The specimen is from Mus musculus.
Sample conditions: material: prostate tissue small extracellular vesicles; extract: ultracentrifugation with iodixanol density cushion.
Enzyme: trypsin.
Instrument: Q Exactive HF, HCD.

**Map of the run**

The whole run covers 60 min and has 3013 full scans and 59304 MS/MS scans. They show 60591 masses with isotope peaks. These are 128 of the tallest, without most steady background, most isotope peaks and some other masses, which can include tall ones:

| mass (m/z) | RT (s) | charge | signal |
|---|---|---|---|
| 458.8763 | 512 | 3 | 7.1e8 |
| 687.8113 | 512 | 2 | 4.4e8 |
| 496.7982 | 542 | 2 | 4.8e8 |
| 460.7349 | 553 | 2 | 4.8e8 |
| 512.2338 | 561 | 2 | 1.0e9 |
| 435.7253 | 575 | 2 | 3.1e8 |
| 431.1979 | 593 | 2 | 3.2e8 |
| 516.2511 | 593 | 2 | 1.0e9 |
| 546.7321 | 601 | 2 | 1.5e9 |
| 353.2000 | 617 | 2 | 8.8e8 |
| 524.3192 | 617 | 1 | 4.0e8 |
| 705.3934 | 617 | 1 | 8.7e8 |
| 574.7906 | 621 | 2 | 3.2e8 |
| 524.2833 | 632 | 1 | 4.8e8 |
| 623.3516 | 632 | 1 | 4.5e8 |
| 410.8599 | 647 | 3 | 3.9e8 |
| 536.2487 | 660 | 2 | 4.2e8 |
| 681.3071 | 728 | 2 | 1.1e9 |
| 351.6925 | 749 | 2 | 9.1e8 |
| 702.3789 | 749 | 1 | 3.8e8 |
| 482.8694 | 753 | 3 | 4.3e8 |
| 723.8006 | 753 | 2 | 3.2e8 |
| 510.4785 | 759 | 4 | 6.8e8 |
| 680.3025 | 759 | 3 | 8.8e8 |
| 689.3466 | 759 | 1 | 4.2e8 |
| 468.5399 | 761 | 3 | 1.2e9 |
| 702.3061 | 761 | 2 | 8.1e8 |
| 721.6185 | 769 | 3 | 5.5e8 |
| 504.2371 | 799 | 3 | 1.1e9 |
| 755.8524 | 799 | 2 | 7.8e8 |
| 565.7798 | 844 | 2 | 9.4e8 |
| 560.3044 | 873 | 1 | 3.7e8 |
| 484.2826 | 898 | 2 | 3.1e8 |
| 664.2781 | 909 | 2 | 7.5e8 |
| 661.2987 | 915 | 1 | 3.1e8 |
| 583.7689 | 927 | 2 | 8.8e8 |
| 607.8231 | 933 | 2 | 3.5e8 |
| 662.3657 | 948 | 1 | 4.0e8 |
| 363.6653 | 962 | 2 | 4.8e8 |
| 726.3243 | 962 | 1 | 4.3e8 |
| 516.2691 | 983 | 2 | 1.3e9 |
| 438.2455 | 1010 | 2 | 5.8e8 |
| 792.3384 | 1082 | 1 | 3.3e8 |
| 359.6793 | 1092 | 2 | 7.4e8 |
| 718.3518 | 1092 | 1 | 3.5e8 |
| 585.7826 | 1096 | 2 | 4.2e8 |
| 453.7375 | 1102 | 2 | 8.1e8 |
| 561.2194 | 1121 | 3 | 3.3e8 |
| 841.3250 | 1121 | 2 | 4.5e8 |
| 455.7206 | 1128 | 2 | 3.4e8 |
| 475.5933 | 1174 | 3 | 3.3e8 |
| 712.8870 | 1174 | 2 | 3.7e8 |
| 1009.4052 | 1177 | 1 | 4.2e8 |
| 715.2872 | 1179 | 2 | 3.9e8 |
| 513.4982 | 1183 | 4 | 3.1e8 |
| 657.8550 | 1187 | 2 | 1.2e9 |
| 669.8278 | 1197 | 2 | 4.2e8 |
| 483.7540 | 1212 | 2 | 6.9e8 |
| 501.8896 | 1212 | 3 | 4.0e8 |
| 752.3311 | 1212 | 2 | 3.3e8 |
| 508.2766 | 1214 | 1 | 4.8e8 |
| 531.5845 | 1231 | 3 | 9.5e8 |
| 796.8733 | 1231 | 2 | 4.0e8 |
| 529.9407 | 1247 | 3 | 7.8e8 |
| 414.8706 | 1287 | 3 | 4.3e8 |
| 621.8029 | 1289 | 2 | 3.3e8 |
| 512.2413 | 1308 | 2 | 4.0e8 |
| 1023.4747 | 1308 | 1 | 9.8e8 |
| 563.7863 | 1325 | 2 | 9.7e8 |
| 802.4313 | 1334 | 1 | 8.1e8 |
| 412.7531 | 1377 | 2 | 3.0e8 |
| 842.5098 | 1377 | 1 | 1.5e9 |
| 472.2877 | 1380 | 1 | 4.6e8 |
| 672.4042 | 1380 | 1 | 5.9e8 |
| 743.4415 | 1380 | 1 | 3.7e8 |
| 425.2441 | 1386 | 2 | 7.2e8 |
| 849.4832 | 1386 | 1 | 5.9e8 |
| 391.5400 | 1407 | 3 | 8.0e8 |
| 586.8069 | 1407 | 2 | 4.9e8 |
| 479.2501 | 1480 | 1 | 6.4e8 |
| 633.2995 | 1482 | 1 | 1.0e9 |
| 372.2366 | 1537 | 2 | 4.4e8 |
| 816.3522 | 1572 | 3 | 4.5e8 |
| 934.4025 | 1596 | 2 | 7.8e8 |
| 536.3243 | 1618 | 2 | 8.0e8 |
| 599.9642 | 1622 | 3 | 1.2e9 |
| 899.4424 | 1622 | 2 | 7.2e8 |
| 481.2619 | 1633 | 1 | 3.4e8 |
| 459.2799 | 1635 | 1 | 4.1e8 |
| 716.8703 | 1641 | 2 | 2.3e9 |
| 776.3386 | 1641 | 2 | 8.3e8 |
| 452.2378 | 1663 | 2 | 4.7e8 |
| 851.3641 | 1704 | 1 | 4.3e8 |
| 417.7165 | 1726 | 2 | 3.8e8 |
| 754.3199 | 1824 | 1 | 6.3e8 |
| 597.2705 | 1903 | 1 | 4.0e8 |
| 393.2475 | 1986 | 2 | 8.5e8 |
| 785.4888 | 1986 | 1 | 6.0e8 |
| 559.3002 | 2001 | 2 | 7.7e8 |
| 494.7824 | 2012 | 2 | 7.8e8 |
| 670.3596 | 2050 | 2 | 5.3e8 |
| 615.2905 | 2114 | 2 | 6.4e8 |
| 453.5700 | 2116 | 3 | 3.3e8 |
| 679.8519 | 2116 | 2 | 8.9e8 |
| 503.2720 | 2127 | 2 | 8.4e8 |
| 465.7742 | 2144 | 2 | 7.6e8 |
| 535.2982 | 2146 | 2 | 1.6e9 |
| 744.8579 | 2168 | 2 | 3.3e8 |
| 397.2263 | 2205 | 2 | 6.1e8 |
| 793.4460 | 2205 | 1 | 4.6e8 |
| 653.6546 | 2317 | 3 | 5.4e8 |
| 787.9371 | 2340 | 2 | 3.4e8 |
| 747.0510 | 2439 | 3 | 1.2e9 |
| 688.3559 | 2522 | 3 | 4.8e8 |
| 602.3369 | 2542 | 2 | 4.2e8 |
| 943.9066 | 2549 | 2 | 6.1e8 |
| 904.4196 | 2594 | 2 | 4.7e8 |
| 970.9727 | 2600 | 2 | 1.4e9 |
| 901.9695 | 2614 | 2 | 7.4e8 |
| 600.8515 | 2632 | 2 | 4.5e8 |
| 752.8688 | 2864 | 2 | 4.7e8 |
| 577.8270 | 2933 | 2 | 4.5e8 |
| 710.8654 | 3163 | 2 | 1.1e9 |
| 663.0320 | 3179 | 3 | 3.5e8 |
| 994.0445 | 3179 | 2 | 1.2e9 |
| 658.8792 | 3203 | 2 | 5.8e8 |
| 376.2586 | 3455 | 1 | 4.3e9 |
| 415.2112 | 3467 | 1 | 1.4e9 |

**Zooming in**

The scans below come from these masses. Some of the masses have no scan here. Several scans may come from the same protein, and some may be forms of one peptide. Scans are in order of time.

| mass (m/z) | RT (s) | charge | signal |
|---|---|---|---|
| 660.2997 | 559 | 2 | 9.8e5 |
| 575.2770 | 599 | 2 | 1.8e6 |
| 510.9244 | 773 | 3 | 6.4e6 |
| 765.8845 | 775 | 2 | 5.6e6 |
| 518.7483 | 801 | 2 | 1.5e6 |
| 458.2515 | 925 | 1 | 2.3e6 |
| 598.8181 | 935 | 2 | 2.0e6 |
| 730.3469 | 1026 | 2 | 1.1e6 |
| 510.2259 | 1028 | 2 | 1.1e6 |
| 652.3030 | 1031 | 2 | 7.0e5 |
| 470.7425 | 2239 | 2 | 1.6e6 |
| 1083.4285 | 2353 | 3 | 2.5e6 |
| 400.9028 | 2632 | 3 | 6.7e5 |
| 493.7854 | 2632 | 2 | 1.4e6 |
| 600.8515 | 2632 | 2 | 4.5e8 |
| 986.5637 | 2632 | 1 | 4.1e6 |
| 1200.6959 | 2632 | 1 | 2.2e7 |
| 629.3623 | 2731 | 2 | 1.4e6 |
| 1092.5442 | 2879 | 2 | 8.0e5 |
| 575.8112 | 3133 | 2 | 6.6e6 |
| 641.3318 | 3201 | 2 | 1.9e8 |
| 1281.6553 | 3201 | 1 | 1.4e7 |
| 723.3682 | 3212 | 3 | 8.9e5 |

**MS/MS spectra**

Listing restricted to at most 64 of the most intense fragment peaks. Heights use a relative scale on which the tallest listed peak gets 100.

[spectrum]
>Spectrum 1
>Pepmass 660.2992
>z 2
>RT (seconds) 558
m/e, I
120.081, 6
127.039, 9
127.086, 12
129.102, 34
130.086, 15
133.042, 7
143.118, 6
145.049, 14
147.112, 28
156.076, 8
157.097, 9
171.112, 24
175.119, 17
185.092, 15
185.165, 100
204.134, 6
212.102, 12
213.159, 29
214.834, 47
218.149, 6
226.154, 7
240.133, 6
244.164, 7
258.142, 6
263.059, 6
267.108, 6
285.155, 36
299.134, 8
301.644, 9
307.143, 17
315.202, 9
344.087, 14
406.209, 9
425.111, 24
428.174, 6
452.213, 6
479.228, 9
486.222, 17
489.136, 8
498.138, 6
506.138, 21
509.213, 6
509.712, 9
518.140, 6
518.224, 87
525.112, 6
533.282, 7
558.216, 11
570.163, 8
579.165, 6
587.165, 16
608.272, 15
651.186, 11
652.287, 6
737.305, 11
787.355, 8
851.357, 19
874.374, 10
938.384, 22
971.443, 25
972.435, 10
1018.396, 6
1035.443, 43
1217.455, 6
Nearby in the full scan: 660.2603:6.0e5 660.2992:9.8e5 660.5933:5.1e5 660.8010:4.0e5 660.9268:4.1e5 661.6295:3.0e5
Fragment annotation: y1 at 147.112 | y2 at 218.149 | y4 at 479.228 | y5 at 608.272 | y6 at 737.305 | y7 at 851.357 | y8 at 938.384 | y9 at 1035.443 | y9²⁺ at 518.224 | b2 at 171.112 | b3 at 285.155 | y1-H2O at 129.102 | y1-NH3 at 130.086 | y7-CH4SO at 787.355 | y9-CH4SO at 971.443 | y9-CH4SO²⁺ at 486.222 | y9-H2O²⁺ at 509.213 | y9-NH3²⁺ at 509.712 | b5-NH3 at 452.213 | a2 at 143.118 | internal NPS at 299.134 | internal PSNE at 428.174
Possible sequences: {"LGNPSNEEM(ox)NAK": "high"}
Protein: Myosin light chain 1/3, skeletal muscle isoform (Myl1, P05977)

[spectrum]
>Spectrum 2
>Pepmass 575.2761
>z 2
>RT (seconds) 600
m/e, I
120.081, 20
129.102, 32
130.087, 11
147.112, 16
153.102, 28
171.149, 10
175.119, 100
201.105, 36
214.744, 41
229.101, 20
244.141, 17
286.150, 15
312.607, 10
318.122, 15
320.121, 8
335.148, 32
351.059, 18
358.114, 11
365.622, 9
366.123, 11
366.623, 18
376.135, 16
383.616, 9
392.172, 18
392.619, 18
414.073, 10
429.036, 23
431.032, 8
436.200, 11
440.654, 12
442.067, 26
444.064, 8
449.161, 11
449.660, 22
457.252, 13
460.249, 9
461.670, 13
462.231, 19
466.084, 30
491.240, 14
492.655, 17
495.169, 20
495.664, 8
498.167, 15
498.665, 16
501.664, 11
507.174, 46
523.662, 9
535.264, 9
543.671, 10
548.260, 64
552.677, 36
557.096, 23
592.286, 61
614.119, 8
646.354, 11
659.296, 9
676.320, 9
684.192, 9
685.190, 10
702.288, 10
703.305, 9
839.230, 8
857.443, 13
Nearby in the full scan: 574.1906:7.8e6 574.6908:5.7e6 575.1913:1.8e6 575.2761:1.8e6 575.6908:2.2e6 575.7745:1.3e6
Fragment annotation: y1 at 147.112 | y4 at 462.231 | y6 at 646.354 | b2 at 229.101 | b3 at 376.135 | y1-H2O at 129.102 | y1-NH3 at 130.087 | y8-CH4SO at 857.443 | a2 at 201.105
Possible sequences: {"PMM(ox)QAISNNK": "low"}
Protein: Myosin light chain 1/3, skeletal muscle isoform (Myl1, P05977), if the peptide is right

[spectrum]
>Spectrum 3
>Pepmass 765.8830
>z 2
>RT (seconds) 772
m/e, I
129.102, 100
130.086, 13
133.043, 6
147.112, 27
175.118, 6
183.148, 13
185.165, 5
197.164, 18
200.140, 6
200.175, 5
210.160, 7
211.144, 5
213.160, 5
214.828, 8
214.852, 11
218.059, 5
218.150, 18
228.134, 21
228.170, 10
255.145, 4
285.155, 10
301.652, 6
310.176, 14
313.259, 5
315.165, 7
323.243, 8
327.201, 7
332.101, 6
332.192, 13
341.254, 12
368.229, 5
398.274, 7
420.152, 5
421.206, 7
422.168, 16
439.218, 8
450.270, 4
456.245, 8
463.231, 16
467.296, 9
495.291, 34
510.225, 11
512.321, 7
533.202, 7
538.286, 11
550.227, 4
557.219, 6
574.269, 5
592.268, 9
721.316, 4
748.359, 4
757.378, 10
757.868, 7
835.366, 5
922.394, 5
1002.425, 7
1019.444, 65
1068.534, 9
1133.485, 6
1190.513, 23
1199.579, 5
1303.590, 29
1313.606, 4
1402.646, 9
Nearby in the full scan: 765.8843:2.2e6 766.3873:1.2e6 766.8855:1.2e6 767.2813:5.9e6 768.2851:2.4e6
Fragment annotation: y1 at 147.112 | y2 at 218.150 | y3 at 332.192 | y4 at 463.231 | y5 at 592.268 | y6 at 721.316 | y7 at 835.366 | y8 at 922.394 | y9 at 1019.444 | y9²⁺ at 510.225 | y10 at 1133.485 | y11 at 1190.513 | y12 at 1303.590 | y13 at 1402.646 | b2 at 228.170 | b3 at 341.254 | b4 at 398.274 | b5 at 512.321 | b10 at 1068.534 | b11 at 1199.579 | b12 at 1313.606 | y1-H2O at 129.102 | y1-NH3 at 130.086 | y2-H2O at 200.140 | y3-NH3 at 315.165 | y5-H2O at 574.269 | y9-NH3 at 1002.425 | b2-H2O at 210.160 | b2-NH3 at 211.144 | b3-H2O at 323.243 | b5-NH3 at 495.291 | a2 at 200.175 | a3 at 313.259 | internal VL-CO at 185.165 | internal VL at 213.160 | internal LGN at 285.155 | internal PSNEE at 557.219
Possible sequences: {"KVLGNPSNEEMNAK": "high"}
Protein: Myosin light chain 1/3, skeletal muscle isoform (Myl1, P05977)

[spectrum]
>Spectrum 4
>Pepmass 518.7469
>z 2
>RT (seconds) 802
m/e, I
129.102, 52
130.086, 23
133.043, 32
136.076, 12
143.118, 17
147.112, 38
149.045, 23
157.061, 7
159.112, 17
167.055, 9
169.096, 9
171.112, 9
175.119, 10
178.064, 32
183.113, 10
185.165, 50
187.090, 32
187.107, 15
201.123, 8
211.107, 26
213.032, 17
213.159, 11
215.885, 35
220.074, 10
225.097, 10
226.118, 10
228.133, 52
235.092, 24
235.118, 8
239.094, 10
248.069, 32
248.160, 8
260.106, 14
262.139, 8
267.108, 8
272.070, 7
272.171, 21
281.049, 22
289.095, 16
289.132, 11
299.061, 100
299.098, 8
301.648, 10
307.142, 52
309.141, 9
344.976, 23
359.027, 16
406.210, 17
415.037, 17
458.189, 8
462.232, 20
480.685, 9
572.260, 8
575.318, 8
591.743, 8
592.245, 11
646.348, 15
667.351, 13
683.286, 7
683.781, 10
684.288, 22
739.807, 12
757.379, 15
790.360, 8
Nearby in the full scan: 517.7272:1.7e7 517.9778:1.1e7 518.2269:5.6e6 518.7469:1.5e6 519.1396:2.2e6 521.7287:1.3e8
Fragment annotation: y1 at 147.112 | y4 at 462.232 | y5 at 575.318 | y6 at 646.348 | y1-H2O at 129.102 | y1-NH3 at 130.086 | y7-NH3 at 757.379 | a2 at 235.092
Possible sequences: {"MMQAISNNK": "medium"}
Protein: Myosin light chain 1/3, skeletal muscle isoform (Myl1, P05977), if the peptide is right

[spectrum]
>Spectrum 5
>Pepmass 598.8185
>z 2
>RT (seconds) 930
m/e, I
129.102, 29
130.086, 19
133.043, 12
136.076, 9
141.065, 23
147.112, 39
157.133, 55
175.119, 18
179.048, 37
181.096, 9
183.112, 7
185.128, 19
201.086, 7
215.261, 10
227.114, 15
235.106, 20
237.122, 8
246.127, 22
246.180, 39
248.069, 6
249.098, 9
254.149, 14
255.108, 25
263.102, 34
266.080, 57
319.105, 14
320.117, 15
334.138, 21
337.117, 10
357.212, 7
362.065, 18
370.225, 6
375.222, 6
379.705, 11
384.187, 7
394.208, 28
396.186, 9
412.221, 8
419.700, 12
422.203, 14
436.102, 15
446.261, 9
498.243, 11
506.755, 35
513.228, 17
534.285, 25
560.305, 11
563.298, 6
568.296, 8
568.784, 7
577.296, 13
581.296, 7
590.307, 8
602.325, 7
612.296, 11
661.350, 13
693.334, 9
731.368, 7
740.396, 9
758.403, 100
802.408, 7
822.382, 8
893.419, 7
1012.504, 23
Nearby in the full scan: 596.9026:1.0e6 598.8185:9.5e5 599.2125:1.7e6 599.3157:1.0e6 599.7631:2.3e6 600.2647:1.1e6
Fragment annotation: y1 at 147.112 | y2 at 246.180 | y3 at 375.222 | y4 at 446.261 | y5 at 560.305 | y6 at 661.350 | y7 at 758.403 | y7²⁺ at 379.705 | y10 at 1012.504 | y10²⁺ at 506.755 | y11²⁺ at 563.298 | b2 at 185.128 | y1-H2O at 129.102 | y1-NH3 at 130.086 | y3-H2O at 357.212 | y7-H2O at 740.396 | y10-NH3²⁺ at 498.243 | b5-NH3 at 422.203 | a2 at 157.133 | precursor-NH3²⁺ at 590.307 | internal LGT(-h2o) at 254.149 | internal GT(-h2o)N at 255.108 | internal PTNA at 384.187 | internal T(-h2o)NPT at 396.186 | internal PTNAE at 513.228 | internal PTNAEV at 612.296
Possible sequences: {"ALGT(-h2o)NPTNAEVK": "fairly high"}
Protein: Myosin light chain 1/3, skeletal muscle isoform (Myl1, P05977)

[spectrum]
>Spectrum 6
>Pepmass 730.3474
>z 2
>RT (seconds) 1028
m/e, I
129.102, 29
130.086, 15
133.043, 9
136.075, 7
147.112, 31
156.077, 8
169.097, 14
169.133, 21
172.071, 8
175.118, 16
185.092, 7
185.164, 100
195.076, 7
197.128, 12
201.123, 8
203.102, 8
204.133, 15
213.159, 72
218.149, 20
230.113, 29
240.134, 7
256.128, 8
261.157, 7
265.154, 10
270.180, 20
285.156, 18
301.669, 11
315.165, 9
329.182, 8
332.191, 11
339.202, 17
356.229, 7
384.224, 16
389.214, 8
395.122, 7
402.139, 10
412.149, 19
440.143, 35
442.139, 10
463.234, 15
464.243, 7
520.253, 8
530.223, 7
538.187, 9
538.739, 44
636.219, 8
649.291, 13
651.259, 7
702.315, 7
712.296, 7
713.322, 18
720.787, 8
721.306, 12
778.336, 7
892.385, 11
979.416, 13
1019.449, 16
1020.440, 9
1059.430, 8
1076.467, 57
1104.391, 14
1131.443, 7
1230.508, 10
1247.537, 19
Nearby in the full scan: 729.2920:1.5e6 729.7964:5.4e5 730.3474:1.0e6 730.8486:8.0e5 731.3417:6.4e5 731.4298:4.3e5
Against scan 3, this peptide measures about 71.07 Da lighter. The peaks in common include scan 3's y1, y2, y3 and y4. Moved by the same mass: scan 3's b3 to 270.180.
Fragment annotation: y1 at 147.112 | y2 at 218.149 | y3 at 332.191 | y4 at 463.234 | y5 at 649.291 | y6 at 778.336 | y7 at 892.385 | y8 at 979.416 | y9 at 1076.467 | y9²⁺ at 538.739 | y11 at 1247.537 | b2 at 213.159 | b3 at 270.180 | b4 at 384.224 | y1-H2O at 129.102 | y1-NH3 at 130.086 | y2-NH3 at 201.123 | y3-NH3 at 315.165 | y9-NH3 at 1059.430 | y9-NH3²⁺ at 530.223 | y11-NH3 at 1230.508 | b5-NH3 at 464.243 | a2 at 185.164 | a4 at 356.229 | internal GN at 172.071 | internal PS at 185.092 | internal LGN at 285.156
Possible sequences: {"VLGNPSNEE(cam)MNAK": "low", "VLGNPSNEEM(cam)NAK": "very low", "VLGNPSNE(cam)EMNAK": "very low"}
The peaks do not settle the modification site.
Protein: Myosin light chain 1/3, skeletal muscle isoform (Myl1, P05977), if the peptide is right

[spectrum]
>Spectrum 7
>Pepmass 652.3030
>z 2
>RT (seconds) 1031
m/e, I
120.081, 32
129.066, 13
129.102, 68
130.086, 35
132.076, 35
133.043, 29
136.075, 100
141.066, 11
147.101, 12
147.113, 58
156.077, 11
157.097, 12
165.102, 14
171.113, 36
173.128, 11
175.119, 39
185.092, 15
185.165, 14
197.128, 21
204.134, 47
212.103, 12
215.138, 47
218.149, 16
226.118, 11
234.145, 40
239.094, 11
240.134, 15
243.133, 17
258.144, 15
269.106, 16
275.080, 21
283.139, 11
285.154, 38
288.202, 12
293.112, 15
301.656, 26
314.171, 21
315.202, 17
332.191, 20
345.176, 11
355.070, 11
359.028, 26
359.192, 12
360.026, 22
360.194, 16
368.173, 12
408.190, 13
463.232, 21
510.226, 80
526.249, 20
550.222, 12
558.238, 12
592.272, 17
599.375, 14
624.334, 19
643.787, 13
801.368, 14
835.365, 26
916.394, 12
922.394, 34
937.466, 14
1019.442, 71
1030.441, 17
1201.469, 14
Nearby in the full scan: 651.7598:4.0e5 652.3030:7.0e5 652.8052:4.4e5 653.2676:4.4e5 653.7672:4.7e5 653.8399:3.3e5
Against scan 1, this peptide measures about 15.99 Da lighter. The peaks in common include that scan's b2, b3, y1 and y2. Shifted by that mass: scan 1's y4 to 463.232, y5 to 592.272, y7 to 835.365, y8 to 922.394, y9 to 1019.442.
Fragment annotation: y1 at 147.113 | y2 at 218.149 | y3 at 332.191 | y4 at 463.232 | y5 at 592.272 | y7 at 835.365 | y8 at 922.394 | y9 at 1019.442 | y9²⁺ at 510.226 | b2 at 171.113 | b3 at 285.154 | y1-H2O at 129.102 | y1-NH3 at 130.086 | y10-H2O²⁺ at 558.238 | precursor-NH3²⁺ at 643.787
Possible sequences: {"LGNPSNEEMNAK": "high"}
Protein: Myosin light chain 1/3, skeletal muscle isoform (Myl1, P05977)

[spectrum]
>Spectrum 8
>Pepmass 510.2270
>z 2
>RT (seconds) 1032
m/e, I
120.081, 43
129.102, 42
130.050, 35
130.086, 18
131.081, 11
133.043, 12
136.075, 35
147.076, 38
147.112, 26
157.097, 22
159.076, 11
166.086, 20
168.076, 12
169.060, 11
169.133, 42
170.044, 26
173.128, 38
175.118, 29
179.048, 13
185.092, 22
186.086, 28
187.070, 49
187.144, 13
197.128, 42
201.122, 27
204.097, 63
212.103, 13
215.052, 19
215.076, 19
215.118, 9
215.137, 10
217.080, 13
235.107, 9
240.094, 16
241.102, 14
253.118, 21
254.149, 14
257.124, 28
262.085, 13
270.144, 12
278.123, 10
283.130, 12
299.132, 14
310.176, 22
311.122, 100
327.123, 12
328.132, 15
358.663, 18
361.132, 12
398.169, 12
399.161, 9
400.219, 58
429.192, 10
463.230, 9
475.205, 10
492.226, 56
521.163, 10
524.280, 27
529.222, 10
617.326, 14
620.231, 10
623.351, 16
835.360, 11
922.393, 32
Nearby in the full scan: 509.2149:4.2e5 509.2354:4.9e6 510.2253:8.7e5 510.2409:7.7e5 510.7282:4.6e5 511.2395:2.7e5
Compared with scan 7, the neutral mass is about 284.15 Da lighter. Recurring here: scan 7's y1, y4, y7 and y8.
Fragment annotation: y1 at 147.112 | y4 at 463.230 | y7 at 835.360 | y8 at 922.393 | b2 at 185.092 | b3 at 299.132 | y1-H2O at 129.102 | y1-NH3 at 130.086 | y2-NH3 at 201.122 | a2 at 157.097
Possible sequences: {"PSNEEMNAK": "medium"}
Protein: Myosin light chain 1/3, skeletal muscle isoform (Myl1, P05977), if the peptide is right

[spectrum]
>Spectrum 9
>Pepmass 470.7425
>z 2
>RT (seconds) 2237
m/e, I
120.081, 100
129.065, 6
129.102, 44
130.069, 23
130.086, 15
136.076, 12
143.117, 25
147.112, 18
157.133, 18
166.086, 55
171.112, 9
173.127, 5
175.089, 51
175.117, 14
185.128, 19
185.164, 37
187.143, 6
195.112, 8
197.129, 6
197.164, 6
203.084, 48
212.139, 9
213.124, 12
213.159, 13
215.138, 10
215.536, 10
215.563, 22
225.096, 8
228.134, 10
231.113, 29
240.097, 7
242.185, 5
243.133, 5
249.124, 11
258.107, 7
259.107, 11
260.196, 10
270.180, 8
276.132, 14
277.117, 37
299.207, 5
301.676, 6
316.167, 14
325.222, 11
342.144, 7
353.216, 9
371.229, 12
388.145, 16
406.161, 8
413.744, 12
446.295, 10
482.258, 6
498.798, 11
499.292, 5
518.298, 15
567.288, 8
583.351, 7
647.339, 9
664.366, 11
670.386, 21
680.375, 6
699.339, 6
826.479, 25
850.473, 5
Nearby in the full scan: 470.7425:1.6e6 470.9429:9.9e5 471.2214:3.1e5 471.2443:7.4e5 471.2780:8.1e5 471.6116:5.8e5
Fragment annotation: y1 at 166.086 | b2 at 242.185 | b3 at 371.229 | b4 at 518.298 | b5 at 647.339 | y2-H2O at 276.132 | y2-NH3 at 277.117 | y3-NH3 at 406.161 | b3-H2O at 353.216 | imm(F) at 120.081
Possible sequences: {"KIEFEQF": "fairly high"}
Protein: Myosin light chain 1/3, skeletal muscle isoform (Myl1, P05977)

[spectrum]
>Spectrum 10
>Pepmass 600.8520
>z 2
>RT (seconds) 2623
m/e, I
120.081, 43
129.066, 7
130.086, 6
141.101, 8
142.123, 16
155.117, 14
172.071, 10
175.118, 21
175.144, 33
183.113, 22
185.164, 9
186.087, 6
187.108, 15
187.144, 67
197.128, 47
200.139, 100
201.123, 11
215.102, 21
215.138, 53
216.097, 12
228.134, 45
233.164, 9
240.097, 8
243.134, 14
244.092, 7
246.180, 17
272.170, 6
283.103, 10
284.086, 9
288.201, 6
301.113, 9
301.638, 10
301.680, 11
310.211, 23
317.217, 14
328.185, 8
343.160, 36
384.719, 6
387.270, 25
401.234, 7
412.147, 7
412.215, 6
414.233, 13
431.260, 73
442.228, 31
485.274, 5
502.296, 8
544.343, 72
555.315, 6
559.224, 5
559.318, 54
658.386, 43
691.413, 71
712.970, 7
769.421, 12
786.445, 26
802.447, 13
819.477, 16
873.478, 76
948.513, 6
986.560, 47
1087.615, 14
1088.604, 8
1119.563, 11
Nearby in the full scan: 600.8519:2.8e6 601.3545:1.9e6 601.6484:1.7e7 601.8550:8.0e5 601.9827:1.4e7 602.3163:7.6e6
Fragment annotation: y1 at 175.118 | y2 at 288.201 | y3 at 387.270 | y4 at 502.296 | y5 at 559.318 | y6 at 658.386 | y7 at 786.445 | y8 at 873.478 | y9 at 986.560 | y10 at 1087.615 | b2 at 215.138 | y4-NH3 at 485.274 | y7-NH3 at 769.421 | y7-H2O²⁺ at 384.719 | b2-H2O at 197.128 | b3-H2O at 310.211 | a2 at 187.144 | internal DVL at 328.185
Possible sequences: {"ITLSQVGDVLR": "high"}
Protein: Myosin light chain 1/3, skeletal muscle isoform (Myl1, P05977)

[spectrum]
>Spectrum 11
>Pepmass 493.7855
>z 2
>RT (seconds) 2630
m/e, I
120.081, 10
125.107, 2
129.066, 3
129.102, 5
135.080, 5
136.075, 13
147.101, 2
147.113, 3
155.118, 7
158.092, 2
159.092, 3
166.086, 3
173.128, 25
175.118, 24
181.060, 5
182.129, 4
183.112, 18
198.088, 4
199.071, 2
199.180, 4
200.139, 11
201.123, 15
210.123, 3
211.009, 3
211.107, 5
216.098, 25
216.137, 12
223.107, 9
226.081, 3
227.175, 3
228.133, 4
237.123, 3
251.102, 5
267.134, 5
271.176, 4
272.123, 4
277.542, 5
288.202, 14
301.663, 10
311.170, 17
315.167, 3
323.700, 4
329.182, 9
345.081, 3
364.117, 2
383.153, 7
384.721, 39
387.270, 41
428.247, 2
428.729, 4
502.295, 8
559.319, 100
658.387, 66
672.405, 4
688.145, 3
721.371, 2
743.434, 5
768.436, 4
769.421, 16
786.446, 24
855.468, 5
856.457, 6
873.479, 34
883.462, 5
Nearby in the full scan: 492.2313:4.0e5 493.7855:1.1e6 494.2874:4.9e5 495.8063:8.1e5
Against scan 10, the neutral mass is about 214.13 Da lighter. The two peak together, so the shorter may have broken off the longer in the ion source. The peaks in common include that scan's y1, y2, y3, y4, y5, y6, y7 and y8.
Fragment annotation: y1 at 175.118 | y2 at 288.202 | y3 at 387.270 | y4 at 502.295 | y5 at 559.319 | y6 at 658.387 | y7 at 786.446 | y8 at 873.479 | b2 at 201.123 | b3 at 329.182 | b4 at 428.247 | y1-NH3 at 158.092 | y2-NH3 at 271.176 | y7-H2O at 768.436 | y7-NH3 at 769.421 | y7-H2O²⁺ at 384.721 | y8-H2O at 855.468 | y8-NH3 at 856.457 | y8-NH3²⁺ at 428.729 | b2-H2O at 183.112 | b3-H2O at 311.170 | a2 at 173.128 | internal SQ-H2O at 198.088 | internal QV-CO at 200.139 | internal SQ at 216.098 | internal QV at 228.133 | internal VGD at 272.123 | internal SQV at 315.167
Possible sequences: {"LSQVGDVLR": "high"}
Protein: Myosin light chain 1/3, skeletal muscle isoform (Myl1, P05977)

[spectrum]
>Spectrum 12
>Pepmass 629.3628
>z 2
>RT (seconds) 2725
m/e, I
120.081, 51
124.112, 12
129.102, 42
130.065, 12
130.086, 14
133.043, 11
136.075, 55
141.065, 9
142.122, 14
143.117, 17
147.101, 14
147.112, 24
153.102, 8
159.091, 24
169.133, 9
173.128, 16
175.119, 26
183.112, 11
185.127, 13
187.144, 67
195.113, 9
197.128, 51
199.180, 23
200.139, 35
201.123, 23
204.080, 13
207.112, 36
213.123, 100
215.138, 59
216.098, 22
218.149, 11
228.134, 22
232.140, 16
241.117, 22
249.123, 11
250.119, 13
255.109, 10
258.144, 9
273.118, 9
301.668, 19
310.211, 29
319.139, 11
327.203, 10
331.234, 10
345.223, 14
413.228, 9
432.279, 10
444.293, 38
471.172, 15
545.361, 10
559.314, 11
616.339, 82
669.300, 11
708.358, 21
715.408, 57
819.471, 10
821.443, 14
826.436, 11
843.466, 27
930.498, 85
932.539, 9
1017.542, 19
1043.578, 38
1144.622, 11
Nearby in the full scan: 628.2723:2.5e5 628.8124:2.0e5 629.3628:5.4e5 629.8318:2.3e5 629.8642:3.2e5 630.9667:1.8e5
Fragment annotation: none made
Possible sequences: unidentified

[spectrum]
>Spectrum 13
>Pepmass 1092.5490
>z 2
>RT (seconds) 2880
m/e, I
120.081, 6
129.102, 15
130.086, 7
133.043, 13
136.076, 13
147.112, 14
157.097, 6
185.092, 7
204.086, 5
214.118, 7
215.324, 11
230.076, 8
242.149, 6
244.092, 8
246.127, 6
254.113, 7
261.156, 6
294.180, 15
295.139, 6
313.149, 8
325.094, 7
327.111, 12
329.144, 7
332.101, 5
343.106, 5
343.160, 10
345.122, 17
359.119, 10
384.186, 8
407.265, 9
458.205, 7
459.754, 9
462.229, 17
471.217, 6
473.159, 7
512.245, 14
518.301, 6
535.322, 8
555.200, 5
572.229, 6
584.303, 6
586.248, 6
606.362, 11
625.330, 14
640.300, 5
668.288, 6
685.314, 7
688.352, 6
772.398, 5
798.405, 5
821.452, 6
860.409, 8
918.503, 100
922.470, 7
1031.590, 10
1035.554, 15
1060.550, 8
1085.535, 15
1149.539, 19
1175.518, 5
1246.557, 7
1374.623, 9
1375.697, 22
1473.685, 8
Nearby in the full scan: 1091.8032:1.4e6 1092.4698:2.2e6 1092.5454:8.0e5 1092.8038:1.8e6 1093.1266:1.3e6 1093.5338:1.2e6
Fragment annotation: y1 at 147.112 | y2 at 261.156 | y4 at 462.229 | y10 at 1149.539 | b4 at 518.301 | b7 at 922.470 | b8 at 1035.554 | y1-H2O at 129.102 | y1-NH3 at 130.086 | y10-CH4SO at 1085.535 | precursor-CH4SO²⁺ at 1060.550 | imm(F) at 120.081
Possible sequences: {"KIEFEQFLPM(ox)MQAISNNK": "low", "KIEFEQFLPMM(ox)QAISNNK": "low"}
The peaks do not settle the modification site.
Protein: Myosin light chain 1/3, skeletal muscle isoform (Myl1, P05977)

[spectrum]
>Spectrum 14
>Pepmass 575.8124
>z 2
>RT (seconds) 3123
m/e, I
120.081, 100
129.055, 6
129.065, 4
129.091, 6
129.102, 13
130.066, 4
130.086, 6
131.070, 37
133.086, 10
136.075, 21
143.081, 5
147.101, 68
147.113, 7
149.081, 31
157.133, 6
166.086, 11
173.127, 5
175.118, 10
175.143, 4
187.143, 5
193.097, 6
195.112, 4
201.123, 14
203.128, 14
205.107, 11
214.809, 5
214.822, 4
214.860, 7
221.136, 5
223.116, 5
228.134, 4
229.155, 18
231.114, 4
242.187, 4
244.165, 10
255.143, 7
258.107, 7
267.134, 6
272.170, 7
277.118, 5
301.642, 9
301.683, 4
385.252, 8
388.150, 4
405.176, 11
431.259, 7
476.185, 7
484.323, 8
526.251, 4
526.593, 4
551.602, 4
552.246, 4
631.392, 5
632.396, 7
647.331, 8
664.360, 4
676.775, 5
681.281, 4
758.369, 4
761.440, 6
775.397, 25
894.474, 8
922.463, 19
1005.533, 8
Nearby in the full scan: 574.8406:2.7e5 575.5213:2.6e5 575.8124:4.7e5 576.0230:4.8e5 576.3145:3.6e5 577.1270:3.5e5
Fragment annotation: y2 at 229.155 | b2 at 242.187 | b5 at 647.331 | b6 at 775.397 | b7 at 922.463 | b6-NH3 at 758.369 | a7 at 894.474 | internal FEQ at 405.176 | internal FEQF at 552.246 | imm(F) at 120.081
Possible sequences: {"KIEFEQFLP": "low"}
Protein: Myosin light chain 1/3, skeletal muscle isoform (Myl1, P05977), if the peptide is right

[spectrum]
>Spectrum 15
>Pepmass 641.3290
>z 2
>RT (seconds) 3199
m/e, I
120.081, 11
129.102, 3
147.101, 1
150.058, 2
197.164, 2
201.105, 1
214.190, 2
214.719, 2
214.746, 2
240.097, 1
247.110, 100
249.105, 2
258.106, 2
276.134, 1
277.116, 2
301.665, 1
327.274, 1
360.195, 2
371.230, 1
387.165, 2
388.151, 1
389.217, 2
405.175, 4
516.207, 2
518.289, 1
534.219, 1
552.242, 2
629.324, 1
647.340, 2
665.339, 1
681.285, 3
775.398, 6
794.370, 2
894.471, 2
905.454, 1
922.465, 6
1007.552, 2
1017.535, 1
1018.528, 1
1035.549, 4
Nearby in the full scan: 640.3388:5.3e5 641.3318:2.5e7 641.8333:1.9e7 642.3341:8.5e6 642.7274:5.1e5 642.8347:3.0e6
Fragment annotation: y1 at 150.058 | y2 at 247.110 | y3 at 360.195 | b3 at 371.230 | b5 at 647.340 | b6 at 775.398 | b7 at 922.465 | b8 at 1035.549 | b5-H2O at 629.324 | b8-H2O at 1017.535 | b8-NH3 at 1018.528 | a2 at 214.190 | a7 at 894.471 | a8 at 1007.552 | internal EQ-H2O at 240.097 | internal EQ at 258.106 | internal QF at 276.134 | internal EF at 277.116 | internal FEQ-H2O at 387.165 | internal QFL at 389.217 | internal FEQ at 405.175 | internal EFEQ at 534.219 | internal FEQF at 552.242 | imm(F) at 120.081
Possible sequences: {"KIEFEQFLPM": "high"}
Protein: Myosin light chain 1/3, skeletal muscle isoform (Myl1, P05977)

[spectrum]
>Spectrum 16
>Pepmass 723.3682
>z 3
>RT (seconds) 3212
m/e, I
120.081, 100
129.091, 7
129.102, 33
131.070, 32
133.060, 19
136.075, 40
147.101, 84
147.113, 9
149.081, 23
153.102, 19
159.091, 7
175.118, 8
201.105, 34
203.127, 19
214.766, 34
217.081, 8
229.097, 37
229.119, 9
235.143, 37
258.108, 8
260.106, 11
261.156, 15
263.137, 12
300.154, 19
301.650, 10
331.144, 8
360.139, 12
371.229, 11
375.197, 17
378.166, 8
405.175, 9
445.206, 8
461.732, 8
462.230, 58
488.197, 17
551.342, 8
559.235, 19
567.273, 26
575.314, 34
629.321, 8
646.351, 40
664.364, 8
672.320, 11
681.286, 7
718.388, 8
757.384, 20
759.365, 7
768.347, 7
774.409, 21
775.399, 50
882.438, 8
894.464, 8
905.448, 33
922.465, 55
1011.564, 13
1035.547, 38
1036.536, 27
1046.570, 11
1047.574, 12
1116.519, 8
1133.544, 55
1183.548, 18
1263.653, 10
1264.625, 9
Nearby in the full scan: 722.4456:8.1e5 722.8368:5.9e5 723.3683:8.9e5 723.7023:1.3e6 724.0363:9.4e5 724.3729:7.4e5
Relative to scan 15, this peptide measures about 886.44 Da heavier. Recurring here: scan 15's b3, b6, b7 and b8. Shifted by that mass: that scan's y2 to 1133.544 (y10 here).
Fragment annotation: y1 at 147.113 | y2 at 261.156 | y3 at 375.197 | y4 at 462.230 | y5 at 575.314 | y6 at 646.351 | y7 at 774.409 | y8 at 905.448 | y10 at 1133.544 | y10²⁺ at 567.273 | b3 at 371.229 | b6 at 775.399 | b7 at 922.465 | b7²⁺ at 461.732 | b8 at 1035.547 | b10 at 1263.653 | y1-H2O at 129.102 | y4-NH3 at 445.206 | y10-NH3 at 1116.519 | b6-H2O at 757.384 | internal EQ at 258.108 | internal MQ at 260.106 | internal MQA at 331.144 | internal PMM at 360.139 | internal FEQ at 405.175 | internal PMMQ at 488.197 | internal PMMQA at 559.235 | internal PMMQAI at 672.320 | imm(F) at 120.081
Possible sequences: {"KIEFEQFLPMMQAISNNK": "high"}
Protein: Myosin light chain 1/3, skeletal muscle isoform (Myl1, P05977)

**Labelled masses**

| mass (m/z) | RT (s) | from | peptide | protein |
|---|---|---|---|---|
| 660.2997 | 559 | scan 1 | LGNPSNEEM(ox)NAK | Myl1 |
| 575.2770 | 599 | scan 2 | PMM(ox)QAISNNK (uncertain) | Myl1, if the peptide is right |
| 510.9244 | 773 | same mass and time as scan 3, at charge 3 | KVLGNPSNEEMNAK | Myl1 |
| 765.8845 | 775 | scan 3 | KVLGNPSNEEMNAK | Myl1 |
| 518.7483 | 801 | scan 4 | MMQAISNNK (uncertain) | Myl1, if the peptide is right |
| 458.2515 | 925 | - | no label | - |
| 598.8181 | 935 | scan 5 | ALGT(-h2o)NPTNAEVK | Myl1 |
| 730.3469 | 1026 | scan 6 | VLGNPSNEE(cam)MNAK (uncertain) | Myl1, if the peptide is right |
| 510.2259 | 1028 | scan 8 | PSNEEMNAK (uncertain) | Myl1, if the peptide is right |
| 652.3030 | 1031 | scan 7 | LGNPSNEEMNAK | Myl1 |
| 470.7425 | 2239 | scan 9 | KIEFEQF | Myl1 |
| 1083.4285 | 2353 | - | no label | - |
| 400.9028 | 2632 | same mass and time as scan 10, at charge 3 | ITLSQVGDVLR | Myl1 |
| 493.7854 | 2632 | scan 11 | LSQVGDVLR | Myl1 |
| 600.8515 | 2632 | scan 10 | ITLSQVGDVLR | Myl1 |
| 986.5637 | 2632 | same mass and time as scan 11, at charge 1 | LSQVGDVLR | Myl1 |
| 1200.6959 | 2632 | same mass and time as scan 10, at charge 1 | ITLSQVGDVLR | Myl1 |
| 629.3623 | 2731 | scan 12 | no label | - |
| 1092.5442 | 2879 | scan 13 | KIEFEQFLPM(ox)MQAISNNK (site uncertain) | Myl1 |
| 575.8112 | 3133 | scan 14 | KIEFEQFLP (uncertain) | Myl1, if the peptide is right |
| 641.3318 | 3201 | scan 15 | KIEFEQFLPM | Myl1 |
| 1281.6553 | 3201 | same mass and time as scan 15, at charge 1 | KIEFEQFLPM | Myl1 |
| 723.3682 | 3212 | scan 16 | KIEFEQFLPMMQAISNNK | Myl1 |

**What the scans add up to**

- Scans 1, 3, 5, 7, 9, 10, 11, 13, 15 and 16: 8 peptides of Myosin light chain 1/3, skeletal muscle isoform (Myl1, P05977). These scans cover residues 64-118 of its 188 residues. Scans 2, 4, 6, 8 and 14 may belong here too.